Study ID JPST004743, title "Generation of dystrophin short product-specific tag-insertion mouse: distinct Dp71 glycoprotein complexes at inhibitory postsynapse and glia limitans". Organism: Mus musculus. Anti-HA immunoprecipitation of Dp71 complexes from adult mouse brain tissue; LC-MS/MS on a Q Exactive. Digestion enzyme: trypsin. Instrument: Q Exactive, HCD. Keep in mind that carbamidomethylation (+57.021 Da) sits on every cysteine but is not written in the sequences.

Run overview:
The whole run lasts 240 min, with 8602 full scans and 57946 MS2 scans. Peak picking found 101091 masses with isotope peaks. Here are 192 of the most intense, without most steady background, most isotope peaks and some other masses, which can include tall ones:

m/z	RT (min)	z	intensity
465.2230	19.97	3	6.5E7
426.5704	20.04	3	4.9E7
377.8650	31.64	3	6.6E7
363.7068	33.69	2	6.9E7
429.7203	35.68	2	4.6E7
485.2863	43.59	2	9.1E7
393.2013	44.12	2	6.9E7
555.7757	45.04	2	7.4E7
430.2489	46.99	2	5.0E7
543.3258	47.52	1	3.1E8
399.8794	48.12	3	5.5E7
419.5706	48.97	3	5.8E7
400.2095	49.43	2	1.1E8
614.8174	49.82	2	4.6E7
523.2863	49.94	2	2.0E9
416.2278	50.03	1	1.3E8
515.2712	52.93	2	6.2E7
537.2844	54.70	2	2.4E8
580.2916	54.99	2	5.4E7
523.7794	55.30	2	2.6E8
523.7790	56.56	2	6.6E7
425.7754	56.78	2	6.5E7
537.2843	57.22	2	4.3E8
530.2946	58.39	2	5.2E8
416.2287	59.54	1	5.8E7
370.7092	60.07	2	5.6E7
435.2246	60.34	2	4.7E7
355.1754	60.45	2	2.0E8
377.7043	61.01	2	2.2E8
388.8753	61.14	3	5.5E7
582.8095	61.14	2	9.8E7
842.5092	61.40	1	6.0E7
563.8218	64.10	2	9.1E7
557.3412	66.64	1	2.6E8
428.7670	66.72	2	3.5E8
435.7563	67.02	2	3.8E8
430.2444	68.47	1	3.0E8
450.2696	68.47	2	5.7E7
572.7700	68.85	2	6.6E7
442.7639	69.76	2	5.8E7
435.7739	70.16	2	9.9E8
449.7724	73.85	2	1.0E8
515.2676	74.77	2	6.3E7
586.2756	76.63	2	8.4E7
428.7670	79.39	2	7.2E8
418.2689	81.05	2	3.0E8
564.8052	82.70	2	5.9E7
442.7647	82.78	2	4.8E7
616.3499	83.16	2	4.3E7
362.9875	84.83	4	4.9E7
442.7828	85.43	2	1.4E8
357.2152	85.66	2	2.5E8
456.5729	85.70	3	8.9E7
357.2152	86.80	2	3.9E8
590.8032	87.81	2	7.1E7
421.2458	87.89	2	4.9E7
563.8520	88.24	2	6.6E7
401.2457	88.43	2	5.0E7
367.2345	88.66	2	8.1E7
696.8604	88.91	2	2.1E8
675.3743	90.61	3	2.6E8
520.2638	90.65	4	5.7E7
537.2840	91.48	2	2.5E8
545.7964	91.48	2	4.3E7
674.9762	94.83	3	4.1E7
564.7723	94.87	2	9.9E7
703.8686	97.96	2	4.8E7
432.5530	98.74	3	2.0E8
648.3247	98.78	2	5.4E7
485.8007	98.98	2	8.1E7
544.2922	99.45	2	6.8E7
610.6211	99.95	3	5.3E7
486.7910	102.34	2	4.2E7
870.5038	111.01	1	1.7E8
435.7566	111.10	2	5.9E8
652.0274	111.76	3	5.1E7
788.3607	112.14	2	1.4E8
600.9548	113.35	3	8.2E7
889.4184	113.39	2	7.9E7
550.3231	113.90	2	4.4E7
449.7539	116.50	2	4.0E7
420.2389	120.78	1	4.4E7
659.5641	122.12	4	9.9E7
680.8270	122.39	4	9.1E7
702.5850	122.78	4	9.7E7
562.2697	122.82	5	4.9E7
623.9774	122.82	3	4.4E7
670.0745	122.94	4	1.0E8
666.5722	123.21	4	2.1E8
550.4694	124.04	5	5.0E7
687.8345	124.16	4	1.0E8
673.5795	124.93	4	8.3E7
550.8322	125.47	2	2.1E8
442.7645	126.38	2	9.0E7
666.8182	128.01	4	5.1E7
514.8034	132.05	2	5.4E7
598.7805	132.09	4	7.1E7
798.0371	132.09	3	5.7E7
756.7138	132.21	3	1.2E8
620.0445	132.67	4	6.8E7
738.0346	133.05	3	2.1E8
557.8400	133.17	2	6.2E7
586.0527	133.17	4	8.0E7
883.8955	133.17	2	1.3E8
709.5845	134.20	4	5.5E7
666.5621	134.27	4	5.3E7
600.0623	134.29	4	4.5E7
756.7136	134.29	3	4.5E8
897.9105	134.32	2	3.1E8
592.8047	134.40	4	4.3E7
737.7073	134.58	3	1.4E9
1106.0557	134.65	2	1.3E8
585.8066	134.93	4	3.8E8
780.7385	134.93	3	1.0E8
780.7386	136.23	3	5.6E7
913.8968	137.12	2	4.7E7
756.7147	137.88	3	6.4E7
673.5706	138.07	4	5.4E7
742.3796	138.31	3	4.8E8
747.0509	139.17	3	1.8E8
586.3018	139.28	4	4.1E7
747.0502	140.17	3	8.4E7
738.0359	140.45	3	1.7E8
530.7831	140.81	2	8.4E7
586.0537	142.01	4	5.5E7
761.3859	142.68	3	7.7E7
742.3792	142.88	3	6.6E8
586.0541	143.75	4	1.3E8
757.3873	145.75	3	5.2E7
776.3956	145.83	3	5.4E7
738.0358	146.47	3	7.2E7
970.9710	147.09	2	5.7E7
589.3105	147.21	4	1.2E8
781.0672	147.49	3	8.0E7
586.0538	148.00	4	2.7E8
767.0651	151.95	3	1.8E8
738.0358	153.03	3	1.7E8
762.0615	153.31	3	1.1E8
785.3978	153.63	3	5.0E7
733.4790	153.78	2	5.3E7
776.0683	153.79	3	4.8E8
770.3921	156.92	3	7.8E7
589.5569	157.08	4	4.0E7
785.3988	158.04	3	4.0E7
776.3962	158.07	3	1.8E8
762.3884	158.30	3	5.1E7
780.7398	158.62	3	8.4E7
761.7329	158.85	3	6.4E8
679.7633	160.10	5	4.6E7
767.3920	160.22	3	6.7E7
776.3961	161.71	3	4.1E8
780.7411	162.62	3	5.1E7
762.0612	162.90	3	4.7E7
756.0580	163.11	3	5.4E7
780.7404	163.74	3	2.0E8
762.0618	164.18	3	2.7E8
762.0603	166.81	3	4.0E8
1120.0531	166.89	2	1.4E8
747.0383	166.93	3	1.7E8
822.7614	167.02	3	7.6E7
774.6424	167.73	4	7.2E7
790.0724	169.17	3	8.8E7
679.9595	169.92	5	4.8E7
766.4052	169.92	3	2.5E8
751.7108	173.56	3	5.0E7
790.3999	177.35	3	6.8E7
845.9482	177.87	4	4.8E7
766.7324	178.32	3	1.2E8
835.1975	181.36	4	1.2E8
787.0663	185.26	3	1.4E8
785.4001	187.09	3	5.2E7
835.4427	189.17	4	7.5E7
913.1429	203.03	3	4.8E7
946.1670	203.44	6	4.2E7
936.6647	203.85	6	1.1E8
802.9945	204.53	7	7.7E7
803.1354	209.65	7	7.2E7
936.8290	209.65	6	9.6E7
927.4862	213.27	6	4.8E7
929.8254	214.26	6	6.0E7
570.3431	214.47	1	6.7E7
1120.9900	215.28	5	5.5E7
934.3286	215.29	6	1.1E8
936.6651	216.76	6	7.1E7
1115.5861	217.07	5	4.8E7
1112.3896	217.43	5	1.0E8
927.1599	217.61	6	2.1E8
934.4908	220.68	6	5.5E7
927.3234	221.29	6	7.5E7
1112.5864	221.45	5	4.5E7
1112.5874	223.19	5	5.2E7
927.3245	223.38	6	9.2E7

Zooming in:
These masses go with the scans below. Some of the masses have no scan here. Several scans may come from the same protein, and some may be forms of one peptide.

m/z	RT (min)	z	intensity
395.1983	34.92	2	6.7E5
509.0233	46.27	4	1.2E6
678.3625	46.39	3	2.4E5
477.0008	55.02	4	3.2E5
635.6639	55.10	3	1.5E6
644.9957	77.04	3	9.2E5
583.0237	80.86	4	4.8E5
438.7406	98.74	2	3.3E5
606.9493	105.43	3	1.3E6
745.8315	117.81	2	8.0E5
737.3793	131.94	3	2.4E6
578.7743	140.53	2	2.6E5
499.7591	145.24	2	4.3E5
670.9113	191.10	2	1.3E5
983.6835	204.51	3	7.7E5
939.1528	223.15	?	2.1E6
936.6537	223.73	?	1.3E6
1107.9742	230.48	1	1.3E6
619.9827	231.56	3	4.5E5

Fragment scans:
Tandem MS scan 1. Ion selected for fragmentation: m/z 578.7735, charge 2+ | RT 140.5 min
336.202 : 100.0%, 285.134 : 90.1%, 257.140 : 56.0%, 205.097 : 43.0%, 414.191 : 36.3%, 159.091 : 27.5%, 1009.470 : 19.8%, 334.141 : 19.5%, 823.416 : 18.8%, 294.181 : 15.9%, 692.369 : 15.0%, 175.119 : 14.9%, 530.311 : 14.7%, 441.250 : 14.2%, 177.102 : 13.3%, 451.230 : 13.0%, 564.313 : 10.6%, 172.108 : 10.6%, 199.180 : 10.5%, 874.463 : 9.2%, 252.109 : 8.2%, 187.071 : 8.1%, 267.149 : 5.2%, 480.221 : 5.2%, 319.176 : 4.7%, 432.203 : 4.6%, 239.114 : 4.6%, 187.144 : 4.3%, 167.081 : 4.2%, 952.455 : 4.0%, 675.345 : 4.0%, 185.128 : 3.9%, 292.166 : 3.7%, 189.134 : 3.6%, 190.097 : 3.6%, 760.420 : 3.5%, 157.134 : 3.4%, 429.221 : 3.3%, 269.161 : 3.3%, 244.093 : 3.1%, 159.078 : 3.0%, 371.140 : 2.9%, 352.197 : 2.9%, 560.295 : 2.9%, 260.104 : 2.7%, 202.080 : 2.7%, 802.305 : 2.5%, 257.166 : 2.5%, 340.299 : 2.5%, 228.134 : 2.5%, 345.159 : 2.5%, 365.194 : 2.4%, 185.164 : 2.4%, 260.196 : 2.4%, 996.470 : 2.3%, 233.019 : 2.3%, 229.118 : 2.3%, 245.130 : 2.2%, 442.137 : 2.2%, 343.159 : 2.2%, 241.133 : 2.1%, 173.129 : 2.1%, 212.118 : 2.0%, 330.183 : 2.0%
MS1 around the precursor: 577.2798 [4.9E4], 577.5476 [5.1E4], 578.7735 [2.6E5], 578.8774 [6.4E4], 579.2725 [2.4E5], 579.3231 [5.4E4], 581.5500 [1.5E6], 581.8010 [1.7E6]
Annotation: {"172.108": "y1-NH3", "177.102": "a2", "189.134": "y1", "205.097": "b2", "319.176": "y2-NH3", "334.141": "b3", "336.202": "y2", "451.230": "y3", "564.313": "y4", "675.345": "y5-NH3", "692.369": "y5", "823.416": "y6", "952.455": "y7", "1009.470": "y8"}
Leading candidate: FGEMQLDFR[Methyl] 0.90

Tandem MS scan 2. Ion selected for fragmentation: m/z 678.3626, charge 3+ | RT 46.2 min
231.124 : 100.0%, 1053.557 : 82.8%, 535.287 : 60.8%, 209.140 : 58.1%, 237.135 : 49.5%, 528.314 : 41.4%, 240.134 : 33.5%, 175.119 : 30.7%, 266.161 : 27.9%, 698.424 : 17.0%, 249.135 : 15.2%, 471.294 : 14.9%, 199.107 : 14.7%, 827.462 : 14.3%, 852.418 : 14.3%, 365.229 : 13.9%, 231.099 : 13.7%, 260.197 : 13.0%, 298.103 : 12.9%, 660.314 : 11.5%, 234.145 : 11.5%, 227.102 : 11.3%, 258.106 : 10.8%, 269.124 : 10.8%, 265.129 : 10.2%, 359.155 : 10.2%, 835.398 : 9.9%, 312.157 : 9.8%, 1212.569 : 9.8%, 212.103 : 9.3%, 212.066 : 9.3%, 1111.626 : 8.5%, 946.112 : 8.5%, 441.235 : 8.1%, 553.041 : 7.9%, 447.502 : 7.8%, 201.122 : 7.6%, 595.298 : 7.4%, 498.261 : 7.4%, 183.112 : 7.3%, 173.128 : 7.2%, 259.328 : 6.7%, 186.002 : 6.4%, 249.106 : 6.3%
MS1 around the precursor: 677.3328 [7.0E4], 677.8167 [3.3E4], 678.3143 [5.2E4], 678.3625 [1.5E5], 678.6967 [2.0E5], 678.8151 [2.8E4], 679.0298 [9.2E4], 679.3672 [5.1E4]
Annotation: {"249.135": "b2-NH3", "260.197": "y2", "266.161": "b2", "269.124": "internal GPN", "359.155": "internal TEQ", "365.229": "b3", "471.294": "y4", "528.314": "y5", "595.298": "b10-NH3++", "698.424": "y7", "827.462": "y8", "835.398": "b7-NH3", "852.418": "b7", "1053.557": "y10"}
Leading candidate: KHVTEQEKPEEGLGPNIK 0.99

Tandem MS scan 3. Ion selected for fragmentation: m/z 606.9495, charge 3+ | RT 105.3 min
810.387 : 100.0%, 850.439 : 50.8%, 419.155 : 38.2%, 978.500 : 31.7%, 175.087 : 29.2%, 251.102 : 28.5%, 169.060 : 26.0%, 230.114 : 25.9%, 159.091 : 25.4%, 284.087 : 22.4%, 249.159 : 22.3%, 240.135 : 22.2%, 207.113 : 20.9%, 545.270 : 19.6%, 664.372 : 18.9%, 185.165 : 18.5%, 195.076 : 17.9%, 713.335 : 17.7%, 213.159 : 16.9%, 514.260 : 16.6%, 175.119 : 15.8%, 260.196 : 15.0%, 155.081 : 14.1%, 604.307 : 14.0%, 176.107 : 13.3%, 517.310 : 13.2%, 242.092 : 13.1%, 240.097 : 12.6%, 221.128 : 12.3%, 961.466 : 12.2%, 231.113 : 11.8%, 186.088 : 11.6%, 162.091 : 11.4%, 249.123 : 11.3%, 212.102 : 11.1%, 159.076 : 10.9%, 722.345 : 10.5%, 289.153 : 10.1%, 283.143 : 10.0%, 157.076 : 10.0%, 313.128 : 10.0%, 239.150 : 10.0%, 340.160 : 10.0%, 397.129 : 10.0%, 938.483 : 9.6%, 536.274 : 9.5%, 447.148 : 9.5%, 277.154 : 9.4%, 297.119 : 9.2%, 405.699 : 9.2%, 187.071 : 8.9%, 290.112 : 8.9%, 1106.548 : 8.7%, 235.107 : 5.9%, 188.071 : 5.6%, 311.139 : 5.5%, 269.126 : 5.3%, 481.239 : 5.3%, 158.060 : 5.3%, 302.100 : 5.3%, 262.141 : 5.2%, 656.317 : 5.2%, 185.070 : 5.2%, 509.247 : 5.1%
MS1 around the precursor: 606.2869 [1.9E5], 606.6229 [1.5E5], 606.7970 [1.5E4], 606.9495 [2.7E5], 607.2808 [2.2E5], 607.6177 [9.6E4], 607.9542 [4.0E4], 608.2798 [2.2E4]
Annotation: {"159.076": "a2", "169.060": "b2-H2O", "187.071": "b2", "262.141": "y2", "284.087": "b3-H2O", "302.100": "b3", "447.148": "b4-H2O", "481.239": "y8-NH3++", "517.310": "y4", "545.270": "y9-NH3++", "604.307": "y10++", "664.372": "y5", "850.439": "y7", "961.466": "y8-NH3", "978.500": "y8", "1106.548": "y9"}
Leading candidate: EGDYFTQQGEFRVDK 0.99

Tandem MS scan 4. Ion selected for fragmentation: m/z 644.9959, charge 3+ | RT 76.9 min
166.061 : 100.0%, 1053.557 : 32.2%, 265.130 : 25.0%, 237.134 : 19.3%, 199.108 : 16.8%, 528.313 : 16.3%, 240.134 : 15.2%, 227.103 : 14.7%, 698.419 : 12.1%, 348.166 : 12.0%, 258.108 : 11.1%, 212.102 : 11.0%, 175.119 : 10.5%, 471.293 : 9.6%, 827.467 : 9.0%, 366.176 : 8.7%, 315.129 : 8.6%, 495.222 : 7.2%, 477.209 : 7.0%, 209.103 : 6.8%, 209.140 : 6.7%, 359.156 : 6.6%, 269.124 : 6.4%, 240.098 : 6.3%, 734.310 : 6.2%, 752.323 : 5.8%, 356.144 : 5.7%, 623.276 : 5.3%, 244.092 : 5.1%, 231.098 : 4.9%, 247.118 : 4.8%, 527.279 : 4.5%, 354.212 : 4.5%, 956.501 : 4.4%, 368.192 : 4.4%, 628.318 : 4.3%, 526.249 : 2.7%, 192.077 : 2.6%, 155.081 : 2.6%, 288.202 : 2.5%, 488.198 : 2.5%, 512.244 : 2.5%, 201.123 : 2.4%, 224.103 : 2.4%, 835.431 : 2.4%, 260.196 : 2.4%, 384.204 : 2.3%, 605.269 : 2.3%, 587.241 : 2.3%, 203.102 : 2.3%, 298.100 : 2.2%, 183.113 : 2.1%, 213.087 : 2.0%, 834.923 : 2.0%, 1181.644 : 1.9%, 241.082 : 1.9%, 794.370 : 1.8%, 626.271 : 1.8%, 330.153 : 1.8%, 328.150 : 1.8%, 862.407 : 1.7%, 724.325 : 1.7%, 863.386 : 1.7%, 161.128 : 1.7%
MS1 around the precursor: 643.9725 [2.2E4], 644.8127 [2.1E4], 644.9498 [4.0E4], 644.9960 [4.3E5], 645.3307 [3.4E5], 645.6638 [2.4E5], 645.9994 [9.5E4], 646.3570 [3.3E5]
Compared with scan 2, the neutral mass is about 100.10 Da lighter. Recurring here: scan 2's y2, y4, y5, y7, y8 and y10. Shifted by that mass: scan 2's b2 to 166.061 (b1 here), b3 to 265.130 (b2 here), b7 to 752.323 (b6 here).
Annotation: {"155.081": "internal GP", "166.061": "b1", "183.113": "internal VT-H2O", "199.108": "internal PE-CO", "201.123": "internal VT", "203.102": "internal TE-CO", "212.102": "internal PN", "213.087": "internal TE-H2O", "227.103": "internal PE", "231.098": "internal TE", "237.134": "a2", "240.098": "internal EQ-H2O", "247.118": "b2-H2O", "258.108": "internal EQ", "260.196": "y2", "265.130": "b2", "269.124": "internal GPN", "348.166": "b3-H2O", "356.144": "internal PEE", "359.156": "internal TEQ", "366.176": "b3", "471.293": "y4", "477.209": "b4-H2O", "488.198": "internal TEQE", "495.222": "b4", "526.249": "internal PEEGL", "527.279": "y10++", "528.313": "y5", "605.269": "b5-H2O", "623.276": "b5", "698.419": "y7", "724.325": "a6", "734.310": "b6-H2O", "752.323": "b6", "827.467": "y8", "834.923": "y15++", "835.431": "y15++ iso1", "862.407": "b7-H2O", "863.386": "b7-NH3", "956.501": "y9", "1053.557": "y10", "1181.644": "y11"}
Leading candidate: [Formyl]-HVTEQEKPEEGLGPNIK 0.90

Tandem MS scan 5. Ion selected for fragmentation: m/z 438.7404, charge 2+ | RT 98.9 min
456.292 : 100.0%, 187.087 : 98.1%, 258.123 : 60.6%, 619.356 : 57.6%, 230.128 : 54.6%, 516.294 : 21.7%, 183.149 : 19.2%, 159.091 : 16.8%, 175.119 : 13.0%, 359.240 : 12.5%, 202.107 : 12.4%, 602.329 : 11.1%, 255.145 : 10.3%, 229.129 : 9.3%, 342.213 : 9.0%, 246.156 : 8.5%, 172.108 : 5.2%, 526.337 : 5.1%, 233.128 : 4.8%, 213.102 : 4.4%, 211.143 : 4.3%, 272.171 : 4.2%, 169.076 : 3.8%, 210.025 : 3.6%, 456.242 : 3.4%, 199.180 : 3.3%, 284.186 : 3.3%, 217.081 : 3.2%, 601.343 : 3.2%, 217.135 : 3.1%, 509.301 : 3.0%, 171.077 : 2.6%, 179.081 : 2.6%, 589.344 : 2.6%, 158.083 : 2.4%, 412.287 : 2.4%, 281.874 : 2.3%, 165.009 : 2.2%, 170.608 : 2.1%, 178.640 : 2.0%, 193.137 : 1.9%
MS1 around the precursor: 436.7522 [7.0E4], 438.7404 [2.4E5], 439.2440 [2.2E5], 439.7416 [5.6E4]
Annotation: {"159.091": "imm W", "172.108": "y1-NH3", "183.149": "internal PL-CO", "211.143": "internal PL", "229.129": "y2-NH3", "230.128": "a2", "246.156": "y2", "258.123": "b2", "342.213": "y3-NH3", "359.240": "y3", "456.292": "y4", "602.329": "y5-NH3", "619.356": "y5"}
Leading candidate: AWYPLGR[Methyl] 0.80

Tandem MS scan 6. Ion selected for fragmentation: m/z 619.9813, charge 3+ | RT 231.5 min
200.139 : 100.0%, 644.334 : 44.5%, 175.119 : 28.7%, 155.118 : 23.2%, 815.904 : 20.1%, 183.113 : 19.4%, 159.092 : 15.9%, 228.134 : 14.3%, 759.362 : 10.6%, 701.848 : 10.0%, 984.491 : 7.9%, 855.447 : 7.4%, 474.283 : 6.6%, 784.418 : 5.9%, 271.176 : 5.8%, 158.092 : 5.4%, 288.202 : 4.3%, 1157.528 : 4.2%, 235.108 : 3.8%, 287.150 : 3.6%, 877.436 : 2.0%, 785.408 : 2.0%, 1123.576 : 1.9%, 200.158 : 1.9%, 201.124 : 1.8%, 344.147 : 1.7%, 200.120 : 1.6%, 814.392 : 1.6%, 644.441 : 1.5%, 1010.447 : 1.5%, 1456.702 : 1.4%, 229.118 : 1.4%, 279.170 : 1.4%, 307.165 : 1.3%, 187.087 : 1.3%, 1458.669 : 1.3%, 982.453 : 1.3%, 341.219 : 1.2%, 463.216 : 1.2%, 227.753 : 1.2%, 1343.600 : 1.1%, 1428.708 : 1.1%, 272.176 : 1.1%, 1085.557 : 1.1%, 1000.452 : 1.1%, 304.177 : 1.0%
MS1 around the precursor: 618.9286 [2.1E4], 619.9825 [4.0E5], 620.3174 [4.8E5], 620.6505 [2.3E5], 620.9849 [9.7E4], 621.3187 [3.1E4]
Annotation: {"158.092": "y1-NH3", "159.092": "imm W", "175.119": "y1", "200.139": "a2", "201.124": "internal LD-CO", "228.134": "b2", "229.118": "internal LD", "235.108": "internal AY", "271.176": "y2-NH3", "288.202": "y2", "304.177": "internal FR", "341.219": "b3", "344.147": "internal LDD", "474.283": "y3", "644.334": "y9++", "701.848": "y10++", "759.362": "y11++", "784.418": "y5", "815.904": "y12++", "855.447": "y6", "984.491": "y7", "1123.576": "y8-NH3"}
Leading candidate: NILDDFREAYFWLR 0.99

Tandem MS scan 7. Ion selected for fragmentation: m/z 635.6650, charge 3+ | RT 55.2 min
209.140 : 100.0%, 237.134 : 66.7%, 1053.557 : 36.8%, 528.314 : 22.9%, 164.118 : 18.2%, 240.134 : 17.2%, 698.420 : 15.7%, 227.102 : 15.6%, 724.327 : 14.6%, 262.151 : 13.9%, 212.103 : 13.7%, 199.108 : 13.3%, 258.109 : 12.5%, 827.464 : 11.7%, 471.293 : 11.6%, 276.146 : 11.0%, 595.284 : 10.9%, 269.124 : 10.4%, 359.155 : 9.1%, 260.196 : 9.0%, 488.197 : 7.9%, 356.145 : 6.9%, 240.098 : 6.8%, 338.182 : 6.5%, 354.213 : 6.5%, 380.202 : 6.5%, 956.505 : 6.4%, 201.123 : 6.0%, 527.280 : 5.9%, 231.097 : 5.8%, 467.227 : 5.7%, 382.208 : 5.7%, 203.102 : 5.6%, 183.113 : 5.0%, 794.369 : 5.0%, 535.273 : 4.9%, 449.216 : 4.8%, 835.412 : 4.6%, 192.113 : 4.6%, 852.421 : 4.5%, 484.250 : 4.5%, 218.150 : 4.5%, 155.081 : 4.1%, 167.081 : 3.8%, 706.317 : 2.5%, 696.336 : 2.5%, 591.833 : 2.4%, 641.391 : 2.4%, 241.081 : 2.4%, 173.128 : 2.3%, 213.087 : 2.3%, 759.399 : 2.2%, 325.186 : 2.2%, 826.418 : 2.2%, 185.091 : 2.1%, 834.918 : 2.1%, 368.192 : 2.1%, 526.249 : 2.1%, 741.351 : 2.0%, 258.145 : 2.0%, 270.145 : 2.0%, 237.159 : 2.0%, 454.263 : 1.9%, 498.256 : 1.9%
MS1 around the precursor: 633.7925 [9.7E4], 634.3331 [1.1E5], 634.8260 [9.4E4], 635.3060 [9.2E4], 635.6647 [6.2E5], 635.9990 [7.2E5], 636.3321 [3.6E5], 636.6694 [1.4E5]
Compared with scan 4, this peptide measures about 27.99 Da lighter. Recurring here: scan 4's y4, y5, y7, y8, y9, y10, y10++ and y15++. Moved by the same mass: scan 4's b2 to 237.134, b3 to 338.182, b4 to 467.227, b5 to 595.284, b6 to 724.327.
Annotation: {"155.081": "internal GP", "173.128": "internal VT-CO", "183.113": "internal VT-H2O", "199.108": "internal PE-CO", "201.123": "internal VT", "203.102": "internal TE-CO", "209.140": "a2", "212.103": "internal PN", "213.087": "internal TE-H2O", "227.102": "internal PE", "231.097": "internal TE", "237.134": "b2", "240.098": "internal EQ-H2O", "240.134": "internal EK-H2O", "258.109": "internal EQ", "258.145": "internal EK", "260.196": "y2", "269.124": "internal GPN", "325.186": "internal PNI", "338.182": "b3", "356.145": "internal PEE", "359.155": "internal TEQ", "382.208": "internal LGPN", "449.216": "b4-H2O", "454.263": "y4-NH3", "467.227": "b4", "471.293": "y4", "488.197": "internal TEQE", "526.249": "internal PEEGL", "527.280": "y10++", "528.314": "y5", "595.284": "b5", "696.336": "a6", "698.420": "y7", "706.317": "b6-H2O", "724.327": "b6", "826.418": "y15-NH3++", "827.464": "y8", "834.918": "y15++", "852.421": "b7", "956.505": "y9", "1053.557": "y10"}
Leading candidate: HVTEQEKPEEGLGPNIK 0.99

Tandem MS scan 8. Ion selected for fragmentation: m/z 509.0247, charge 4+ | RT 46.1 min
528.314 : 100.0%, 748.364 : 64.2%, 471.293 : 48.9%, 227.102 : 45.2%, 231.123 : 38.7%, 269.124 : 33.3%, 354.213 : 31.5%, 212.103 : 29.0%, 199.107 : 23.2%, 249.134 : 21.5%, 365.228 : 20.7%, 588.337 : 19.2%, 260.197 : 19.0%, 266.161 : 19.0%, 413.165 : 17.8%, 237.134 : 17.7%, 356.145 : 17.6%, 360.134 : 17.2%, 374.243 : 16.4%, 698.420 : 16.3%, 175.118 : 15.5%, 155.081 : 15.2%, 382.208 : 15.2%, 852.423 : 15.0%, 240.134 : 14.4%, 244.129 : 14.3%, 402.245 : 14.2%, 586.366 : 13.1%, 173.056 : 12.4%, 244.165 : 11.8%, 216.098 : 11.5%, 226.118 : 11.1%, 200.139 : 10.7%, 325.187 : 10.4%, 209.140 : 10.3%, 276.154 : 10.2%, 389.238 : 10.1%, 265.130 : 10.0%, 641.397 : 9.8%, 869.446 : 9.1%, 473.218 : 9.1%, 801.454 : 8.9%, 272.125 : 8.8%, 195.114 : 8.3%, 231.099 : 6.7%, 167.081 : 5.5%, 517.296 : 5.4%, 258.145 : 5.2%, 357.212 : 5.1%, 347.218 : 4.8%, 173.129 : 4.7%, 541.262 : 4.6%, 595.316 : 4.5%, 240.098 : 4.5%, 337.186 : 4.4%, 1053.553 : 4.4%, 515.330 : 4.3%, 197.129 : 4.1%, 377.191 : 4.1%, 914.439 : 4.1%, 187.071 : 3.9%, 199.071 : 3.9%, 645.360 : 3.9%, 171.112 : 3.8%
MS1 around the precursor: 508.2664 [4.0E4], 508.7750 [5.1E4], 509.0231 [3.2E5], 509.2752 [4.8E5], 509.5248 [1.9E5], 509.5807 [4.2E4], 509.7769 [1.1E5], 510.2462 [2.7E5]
The same neutral mass as scan 2, in a different charge state and at about the same time. Shared peaks include that scan's b2, b3, b7, y2, y4, y5, y7 and y10.
Annotation: {"249.134": "b2-NH3", "260.197": "y2", "266.161": "b2", "269.124": "internal GPN", "325.187": "internal PNI", "347.218": "b3-H2O", "356.145": "internal PEE", "357.212": "y3-NH3", "365.228": "b3", "374.243": "y3", "382.208": "internal LGPN", "413.165": "internal PEEG", "471.293": "y4", "528.314": "y5", "595.316": "b5", "641.397": "y6", "698.420": "y7", "852.423": "b7", "1053.553": "y10"}
Leading candidate: KHVTEQEKPEEGLGPNIK 0.99

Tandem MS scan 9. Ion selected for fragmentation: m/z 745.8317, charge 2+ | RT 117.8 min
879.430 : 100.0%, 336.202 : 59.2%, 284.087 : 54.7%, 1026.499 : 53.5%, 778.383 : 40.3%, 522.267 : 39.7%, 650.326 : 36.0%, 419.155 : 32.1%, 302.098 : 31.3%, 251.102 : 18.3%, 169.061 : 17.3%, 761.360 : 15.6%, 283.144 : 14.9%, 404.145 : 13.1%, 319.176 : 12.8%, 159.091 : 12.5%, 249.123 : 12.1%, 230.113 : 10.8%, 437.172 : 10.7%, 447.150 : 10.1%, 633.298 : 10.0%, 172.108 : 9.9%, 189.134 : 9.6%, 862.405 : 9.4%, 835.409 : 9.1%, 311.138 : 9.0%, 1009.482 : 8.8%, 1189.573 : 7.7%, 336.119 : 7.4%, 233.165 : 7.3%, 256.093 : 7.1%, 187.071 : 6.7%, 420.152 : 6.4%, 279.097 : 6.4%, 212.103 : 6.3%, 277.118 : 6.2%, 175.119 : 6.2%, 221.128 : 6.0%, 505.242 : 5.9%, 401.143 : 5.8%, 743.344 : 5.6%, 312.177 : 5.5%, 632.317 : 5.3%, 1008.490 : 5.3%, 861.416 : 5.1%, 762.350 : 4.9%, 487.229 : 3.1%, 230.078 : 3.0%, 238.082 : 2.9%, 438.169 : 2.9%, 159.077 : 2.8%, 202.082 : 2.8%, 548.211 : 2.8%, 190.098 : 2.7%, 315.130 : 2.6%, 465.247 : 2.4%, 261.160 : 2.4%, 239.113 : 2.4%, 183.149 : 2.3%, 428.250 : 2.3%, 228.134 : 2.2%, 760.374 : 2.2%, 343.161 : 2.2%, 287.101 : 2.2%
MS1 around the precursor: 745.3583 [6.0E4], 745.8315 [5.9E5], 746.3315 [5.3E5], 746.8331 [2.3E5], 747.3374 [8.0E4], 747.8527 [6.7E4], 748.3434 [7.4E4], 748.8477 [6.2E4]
Compared with scan 3, this peptide measures about 328.18 Da lighter. Shared peaks include scan 3's b2 and b3. Shifted by that mass: that scan's y4 to 189.134 (y1 here), y5 to 336.202 (y2 here), y7 to 522.267 (y4 here), y8 to 650.326 (y5 here), y9 to 778.383 (y6 here).
Annotation: {"159.077": "a2", "169.061": "b2-H2O", "172.108": "y1-NH3", "187.071": "b2", "189.134": "y1", "212.103": "internal TQ-H2O", "221.128": "internal FT-CO", "230.113": "internal TQ", "249.123": "internal FT", "251.102": "internal DY-CO", "277.118": "internal EF", "279.097": "internal DY", "283.144": "internal YF-CO", "284.087": "b3-H2O", "302.098": "b3", "311.138": "internal YF", "315.130": "internal QGE", "319.176": "y2-NH3", "336.119": "internal GDY", "336.202": "y2", "447.150": "b4-H2O", "465.247": "y3", "505.242": "y4-NH3", "522.267": "y4", "632.317": "y5-H2O", "633.298": "y5-NH3", "650.326": "y5", "760.374": "y6-H2O", "761.360": "y6-NH3", "778.383": "y6", "861.416": "y7-H2O", "862.405": "y7-NH3", "879.430": "y7", "1008.490": "y8-H2O", "1009.482": "y8-NH3", "1026.499": "y8", "1189.573": "y9"}
Leading candidate: EGDYFTQQGEFR[Methyl] 0.90

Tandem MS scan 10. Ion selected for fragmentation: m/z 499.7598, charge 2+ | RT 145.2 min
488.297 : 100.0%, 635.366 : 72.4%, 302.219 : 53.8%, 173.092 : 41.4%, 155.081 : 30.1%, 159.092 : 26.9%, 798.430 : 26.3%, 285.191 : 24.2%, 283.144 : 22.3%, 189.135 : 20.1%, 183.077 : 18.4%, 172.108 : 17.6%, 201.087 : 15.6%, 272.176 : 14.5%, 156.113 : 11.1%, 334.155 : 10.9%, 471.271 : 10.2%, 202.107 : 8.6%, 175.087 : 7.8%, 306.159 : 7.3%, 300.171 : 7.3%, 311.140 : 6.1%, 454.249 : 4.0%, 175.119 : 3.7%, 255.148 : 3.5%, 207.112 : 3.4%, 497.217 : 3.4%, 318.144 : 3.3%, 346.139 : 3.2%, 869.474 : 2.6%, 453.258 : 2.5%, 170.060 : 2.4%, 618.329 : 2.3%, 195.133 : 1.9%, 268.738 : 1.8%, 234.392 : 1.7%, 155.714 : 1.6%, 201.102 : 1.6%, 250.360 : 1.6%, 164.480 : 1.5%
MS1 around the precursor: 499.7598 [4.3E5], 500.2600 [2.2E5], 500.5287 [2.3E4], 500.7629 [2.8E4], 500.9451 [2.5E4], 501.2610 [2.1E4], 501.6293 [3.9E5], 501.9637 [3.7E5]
Annotation: {"159.092": "imm W", "172.108": "y1-NH3", "173.092": "a2", "183.077": "b2-H2O", "189.135": "y1", "201.087": "b2", "272.176": "internal WL-CO", "283.144": "internal YF-CO", "285.191": "y2-NH3", "300.171": "internal WL", "302.219": "y2", "306.159": "internal FW-CO", "311.140": "internal YF", "334.155": "internal FW", "346.139": "b3-H2O", "471.271": "y3-NH3", "488.297": "y3", "497.217": "internal YFW", "635.366": "y4", "798.430": "y5", "869.474": "y6"}
Leading candidate: EAYFWLR[Methyl] 0.90

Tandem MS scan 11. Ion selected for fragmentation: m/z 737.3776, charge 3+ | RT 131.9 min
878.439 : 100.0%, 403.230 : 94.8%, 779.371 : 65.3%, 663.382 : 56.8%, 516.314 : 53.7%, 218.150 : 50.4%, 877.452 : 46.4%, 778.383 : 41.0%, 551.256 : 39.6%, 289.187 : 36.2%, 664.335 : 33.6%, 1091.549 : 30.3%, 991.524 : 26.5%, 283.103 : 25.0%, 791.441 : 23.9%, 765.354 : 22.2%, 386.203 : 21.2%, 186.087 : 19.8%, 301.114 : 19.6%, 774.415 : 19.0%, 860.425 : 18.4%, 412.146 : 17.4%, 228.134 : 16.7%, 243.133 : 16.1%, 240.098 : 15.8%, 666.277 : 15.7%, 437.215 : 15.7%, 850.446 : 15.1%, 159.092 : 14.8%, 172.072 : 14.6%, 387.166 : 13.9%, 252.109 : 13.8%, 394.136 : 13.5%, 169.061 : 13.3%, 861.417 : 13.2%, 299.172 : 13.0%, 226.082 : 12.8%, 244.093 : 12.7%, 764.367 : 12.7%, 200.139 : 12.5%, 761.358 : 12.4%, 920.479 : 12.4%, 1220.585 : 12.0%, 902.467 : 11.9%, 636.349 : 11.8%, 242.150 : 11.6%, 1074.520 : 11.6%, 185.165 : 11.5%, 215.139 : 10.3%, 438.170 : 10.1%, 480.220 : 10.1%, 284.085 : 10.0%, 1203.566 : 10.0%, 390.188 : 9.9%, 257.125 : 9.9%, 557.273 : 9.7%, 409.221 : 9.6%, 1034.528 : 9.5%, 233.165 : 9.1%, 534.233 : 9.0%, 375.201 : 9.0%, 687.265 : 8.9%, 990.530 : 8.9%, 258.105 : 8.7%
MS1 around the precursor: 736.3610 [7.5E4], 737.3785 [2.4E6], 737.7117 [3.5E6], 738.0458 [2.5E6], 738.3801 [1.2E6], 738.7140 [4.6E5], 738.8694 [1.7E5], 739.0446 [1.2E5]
Annotation: no assignments
Leading candidate: not identified

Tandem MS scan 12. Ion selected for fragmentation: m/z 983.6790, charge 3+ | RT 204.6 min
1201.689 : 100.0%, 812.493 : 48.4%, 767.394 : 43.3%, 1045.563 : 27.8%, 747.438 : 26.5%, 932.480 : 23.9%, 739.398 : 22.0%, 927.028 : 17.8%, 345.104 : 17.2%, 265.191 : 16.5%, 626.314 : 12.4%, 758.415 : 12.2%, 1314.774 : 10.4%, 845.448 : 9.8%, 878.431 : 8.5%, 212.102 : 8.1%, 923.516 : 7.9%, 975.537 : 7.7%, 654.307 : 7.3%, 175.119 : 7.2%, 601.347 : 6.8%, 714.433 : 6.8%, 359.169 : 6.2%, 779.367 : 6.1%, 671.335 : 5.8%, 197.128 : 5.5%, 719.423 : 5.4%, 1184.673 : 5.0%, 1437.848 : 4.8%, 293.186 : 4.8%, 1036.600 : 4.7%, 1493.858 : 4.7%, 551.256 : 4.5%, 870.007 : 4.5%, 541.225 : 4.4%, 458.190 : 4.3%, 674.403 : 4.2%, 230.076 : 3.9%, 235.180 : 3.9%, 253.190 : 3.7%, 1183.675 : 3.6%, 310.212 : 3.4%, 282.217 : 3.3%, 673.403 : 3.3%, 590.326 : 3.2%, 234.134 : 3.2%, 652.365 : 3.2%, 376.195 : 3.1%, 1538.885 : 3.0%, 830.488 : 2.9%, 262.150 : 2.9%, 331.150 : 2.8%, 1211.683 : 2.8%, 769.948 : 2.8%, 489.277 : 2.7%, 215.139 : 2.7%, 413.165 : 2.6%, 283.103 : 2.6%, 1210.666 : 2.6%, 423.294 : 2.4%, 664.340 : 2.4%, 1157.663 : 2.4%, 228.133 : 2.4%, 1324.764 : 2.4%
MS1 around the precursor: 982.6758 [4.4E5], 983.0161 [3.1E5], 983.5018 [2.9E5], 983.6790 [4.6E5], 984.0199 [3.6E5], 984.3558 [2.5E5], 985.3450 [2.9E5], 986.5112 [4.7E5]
Annotation: no assignments
Leading candidate: no reliable match

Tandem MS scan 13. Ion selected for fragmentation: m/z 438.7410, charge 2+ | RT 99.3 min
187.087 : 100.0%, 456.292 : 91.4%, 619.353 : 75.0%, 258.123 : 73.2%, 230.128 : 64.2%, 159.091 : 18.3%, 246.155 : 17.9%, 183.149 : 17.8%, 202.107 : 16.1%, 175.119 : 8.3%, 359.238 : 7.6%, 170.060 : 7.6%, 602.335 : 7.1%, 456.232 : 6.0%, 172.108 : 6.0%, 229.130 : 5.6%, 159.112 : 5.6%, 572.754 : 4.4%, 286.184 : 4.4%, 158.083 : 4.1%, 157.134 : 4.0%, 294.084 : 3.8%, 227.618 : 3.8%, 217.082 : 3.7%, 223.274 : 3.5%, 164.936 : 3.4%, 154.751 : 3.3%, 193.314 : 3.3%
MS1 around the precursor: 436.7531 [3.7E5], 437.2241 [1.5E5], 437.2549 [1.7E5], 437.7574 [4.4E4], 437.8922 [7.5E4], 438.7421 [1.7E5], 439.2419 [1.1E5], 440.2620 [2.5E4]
Annotation: {"159.091": "imm W", "172.108": "y1-NH3", "229.130": "y2-NH3", "230.128": "a2", "246.155": "y2", "258.123": "b2", "359.238": "y3", "456.292": "y4", "602.335": "y5-NH3", "619.353": "y5"}
Leading candidate: AWYPLGR[Methyl] 0.80

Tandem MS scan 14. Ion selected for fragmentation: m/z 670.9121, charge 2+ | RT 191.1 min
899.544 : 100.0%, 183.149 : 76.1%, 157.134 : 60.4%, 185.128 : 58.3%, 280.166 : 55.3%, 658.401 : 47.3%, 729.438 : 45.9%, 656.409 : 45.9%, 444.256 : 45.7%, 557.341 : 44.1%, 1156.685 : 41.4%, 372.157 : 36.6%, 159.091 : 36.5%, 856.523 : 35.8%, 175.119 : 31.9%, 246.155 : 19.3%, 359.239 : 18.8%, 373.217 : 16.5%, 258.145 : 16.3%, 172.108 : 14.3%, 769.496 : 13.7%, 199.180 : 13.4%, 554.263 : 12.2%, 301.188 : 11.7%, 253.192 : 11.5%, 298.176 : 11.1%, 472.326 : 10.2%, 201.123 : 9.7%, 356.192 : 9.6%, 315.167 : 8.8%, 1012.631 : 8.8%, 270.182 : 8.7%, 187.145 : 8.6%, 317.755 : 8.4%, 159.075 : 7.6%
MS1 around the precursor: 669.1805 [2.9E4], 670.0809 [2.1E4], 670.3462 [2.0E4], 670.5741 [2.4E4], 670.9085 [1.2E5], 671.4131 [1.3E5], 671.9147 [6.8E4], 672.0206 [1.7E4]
Annotation: {"157.134": "a2", "159.075": "internal AS", "159.091": "imm W", "172.108": "y1-NH3", "185.128": "b2", "246.155": "y2", "258.145": "internal SGL", "315.167": "internal SGLG", "359.239": "y3", "472.326": "y4", "658.401": "y5", "729.438": "y6", "899.544": "y8", "1012.631": "y9", "1156.685": "y11"}
Leading candidate: IASGLGLAWIIGR[Methyl] 0.75

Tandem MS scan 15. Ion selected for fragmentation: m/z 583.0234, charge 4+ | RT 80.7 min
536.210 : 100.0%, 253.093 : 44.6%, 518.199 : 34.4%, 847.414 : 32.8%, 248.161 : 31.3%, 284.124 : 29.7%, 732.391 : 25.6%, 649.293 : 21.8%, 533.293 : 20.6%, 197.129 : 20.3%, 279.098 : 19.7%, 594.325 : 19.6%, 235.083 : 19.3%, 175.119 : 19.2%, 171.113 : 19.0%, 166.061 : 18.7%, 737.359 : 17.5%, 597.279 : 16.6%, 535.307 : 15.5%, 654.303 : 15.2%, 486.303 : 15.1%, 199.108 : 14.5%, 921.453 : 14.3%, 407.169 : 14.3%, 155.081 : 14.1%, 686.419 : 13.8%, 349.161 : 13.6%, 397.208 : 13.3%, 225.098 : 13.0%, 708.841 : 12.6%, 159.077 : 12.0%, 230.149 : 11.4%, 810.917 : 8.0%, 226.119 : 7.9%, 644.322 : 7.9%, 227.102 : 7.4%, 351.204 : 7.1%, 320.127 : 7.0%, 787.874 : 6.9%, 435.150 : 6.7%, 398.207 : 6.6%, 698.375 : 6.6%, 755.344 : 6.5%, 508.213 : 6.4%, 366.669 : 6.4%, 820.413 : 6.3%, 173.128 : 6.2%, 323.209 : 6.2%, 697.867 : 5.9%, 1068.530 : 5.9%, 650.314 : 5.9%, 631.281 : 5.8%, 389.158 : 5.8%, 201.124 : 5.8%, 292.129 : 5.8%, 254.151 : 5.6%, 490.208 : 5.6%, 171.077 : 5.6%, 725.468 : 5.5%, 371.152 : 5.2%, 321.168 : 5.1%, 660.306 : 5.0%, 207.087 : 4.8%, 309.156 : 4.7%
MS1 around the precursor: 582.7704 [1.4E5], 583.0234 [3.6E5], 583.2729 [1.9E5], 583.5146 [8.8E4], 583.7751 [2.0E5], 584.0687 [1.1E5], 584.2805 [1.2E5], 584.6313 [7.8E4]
Annotation: no assignments
Leading candidate: no confident match

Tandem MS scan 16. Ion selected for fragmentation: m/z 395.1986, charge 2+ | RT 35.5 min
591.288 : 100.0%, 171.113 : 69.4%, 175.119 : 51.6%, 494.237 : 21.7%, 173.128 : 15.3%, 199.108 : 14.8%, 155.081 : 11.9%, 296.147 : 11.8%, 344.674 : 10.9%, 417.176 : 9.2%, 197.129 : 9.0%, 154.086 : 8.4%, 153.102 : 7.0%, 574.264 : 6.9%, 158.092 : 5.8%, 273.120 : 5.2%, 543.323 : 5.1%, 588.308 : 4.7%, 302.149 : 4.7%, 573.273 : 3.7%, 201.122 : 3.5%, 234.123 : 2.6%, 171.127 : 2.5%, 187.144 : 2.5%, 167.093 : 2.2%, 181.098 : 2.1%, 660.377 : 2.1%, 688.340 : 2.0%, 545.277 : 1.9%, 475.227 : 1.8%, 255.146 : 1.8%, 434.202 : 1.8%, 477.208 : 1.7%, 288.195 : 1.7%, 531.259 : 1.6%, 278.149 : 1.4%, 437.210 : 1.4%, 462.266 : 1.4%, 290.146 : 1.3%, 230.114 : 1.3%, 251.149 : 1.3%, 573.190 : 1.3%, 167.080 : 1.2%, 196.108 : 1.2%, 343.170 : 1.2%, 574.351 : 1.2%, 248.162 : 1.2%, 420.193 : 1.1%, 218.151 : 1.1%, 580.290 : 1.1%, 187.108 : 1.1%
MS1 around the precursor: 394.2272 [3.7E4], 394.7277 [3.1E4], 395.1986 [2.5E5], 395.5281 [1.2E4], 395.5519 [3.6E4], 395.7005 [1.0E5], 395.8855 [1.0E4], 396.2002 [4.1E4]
Annotation: {"155.081": "internal PG", "158.092": "y1-NH3", "171.113": "a2", "175.119": "y1", "181.098": "b2-H2O", "199.108": "b2", "273.120": "y2-NH3", "278.149": "b3-H2O", "290.146": "y2", "296.147": "y5++", "302.149": "internal PGF", "344.674": "y6++", "417.176": "internal PGFD", "437.210": "y3", "477.208": "y4-NH3", "494.237": "y4", "573.273": "y5-H2O", "574.264": "y5-NH3", "591.288": "y5", "688.340": "y6"}
Leading candidate: TPPGFDR 0.99

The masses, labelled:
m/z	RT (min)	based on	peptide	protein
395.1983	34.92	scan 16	TPPGFDR	Stt3b
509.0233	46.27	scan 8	KHVTEQEKPEEGLGPNIK	Stt3b
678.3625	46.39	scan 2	KHVTEQEKPEEGLGPNIK	Stt3b
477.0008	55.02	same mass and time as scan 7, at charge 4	HVTEQEKPEEGLGPNIK	Stt3b
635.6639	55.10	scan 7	HVTEQEKPEEGLGPNIK	Stt3b
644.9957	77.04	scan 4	[Formyl]-HVTEQEKPEEGLGPNIK	Stt3b
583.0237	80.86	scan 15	unknown	-
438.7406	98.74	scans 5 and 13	AWYPLGR[Methyl] (uncertain)	Stt3b (or a close relative), if the peptide is right
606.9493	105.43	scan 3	EGDYFTQQGEFRVDK	Stt3b
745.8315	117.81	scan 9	EGDYFTQQGEFR[Methyl]	Stt3b
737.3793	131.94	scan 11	unknown	-
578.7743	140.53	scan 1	FGEMQLDFR[Methyl]	Stt3b
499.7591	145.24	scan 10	EAYFWLR[Methyl]	Stt3b
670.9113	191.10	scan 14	IASGLGLAWIIGR[Methyl] (uncertain)	Mgst3, if the peptide is right
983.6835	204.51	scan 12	unknown	-
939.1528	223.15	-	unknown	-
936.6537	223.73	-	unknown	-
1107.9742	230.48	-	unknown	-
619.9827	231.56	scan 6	NILDDFREAYFWLR	Stt3b

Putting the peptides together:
- Scans 1, 2, 3, 4, 6, 7, 8, 9, 10 and 16: 8 peptides of Dolichyl-diphosphooligosaccharide--protein glycosyltransferase subunit STT3B (Stt3b, Q3TDQ1). These scans cover residues 516-533, 576-589, 689-703 and 722-737 of its 823 residues. Scans 5 and 13 may belong here too.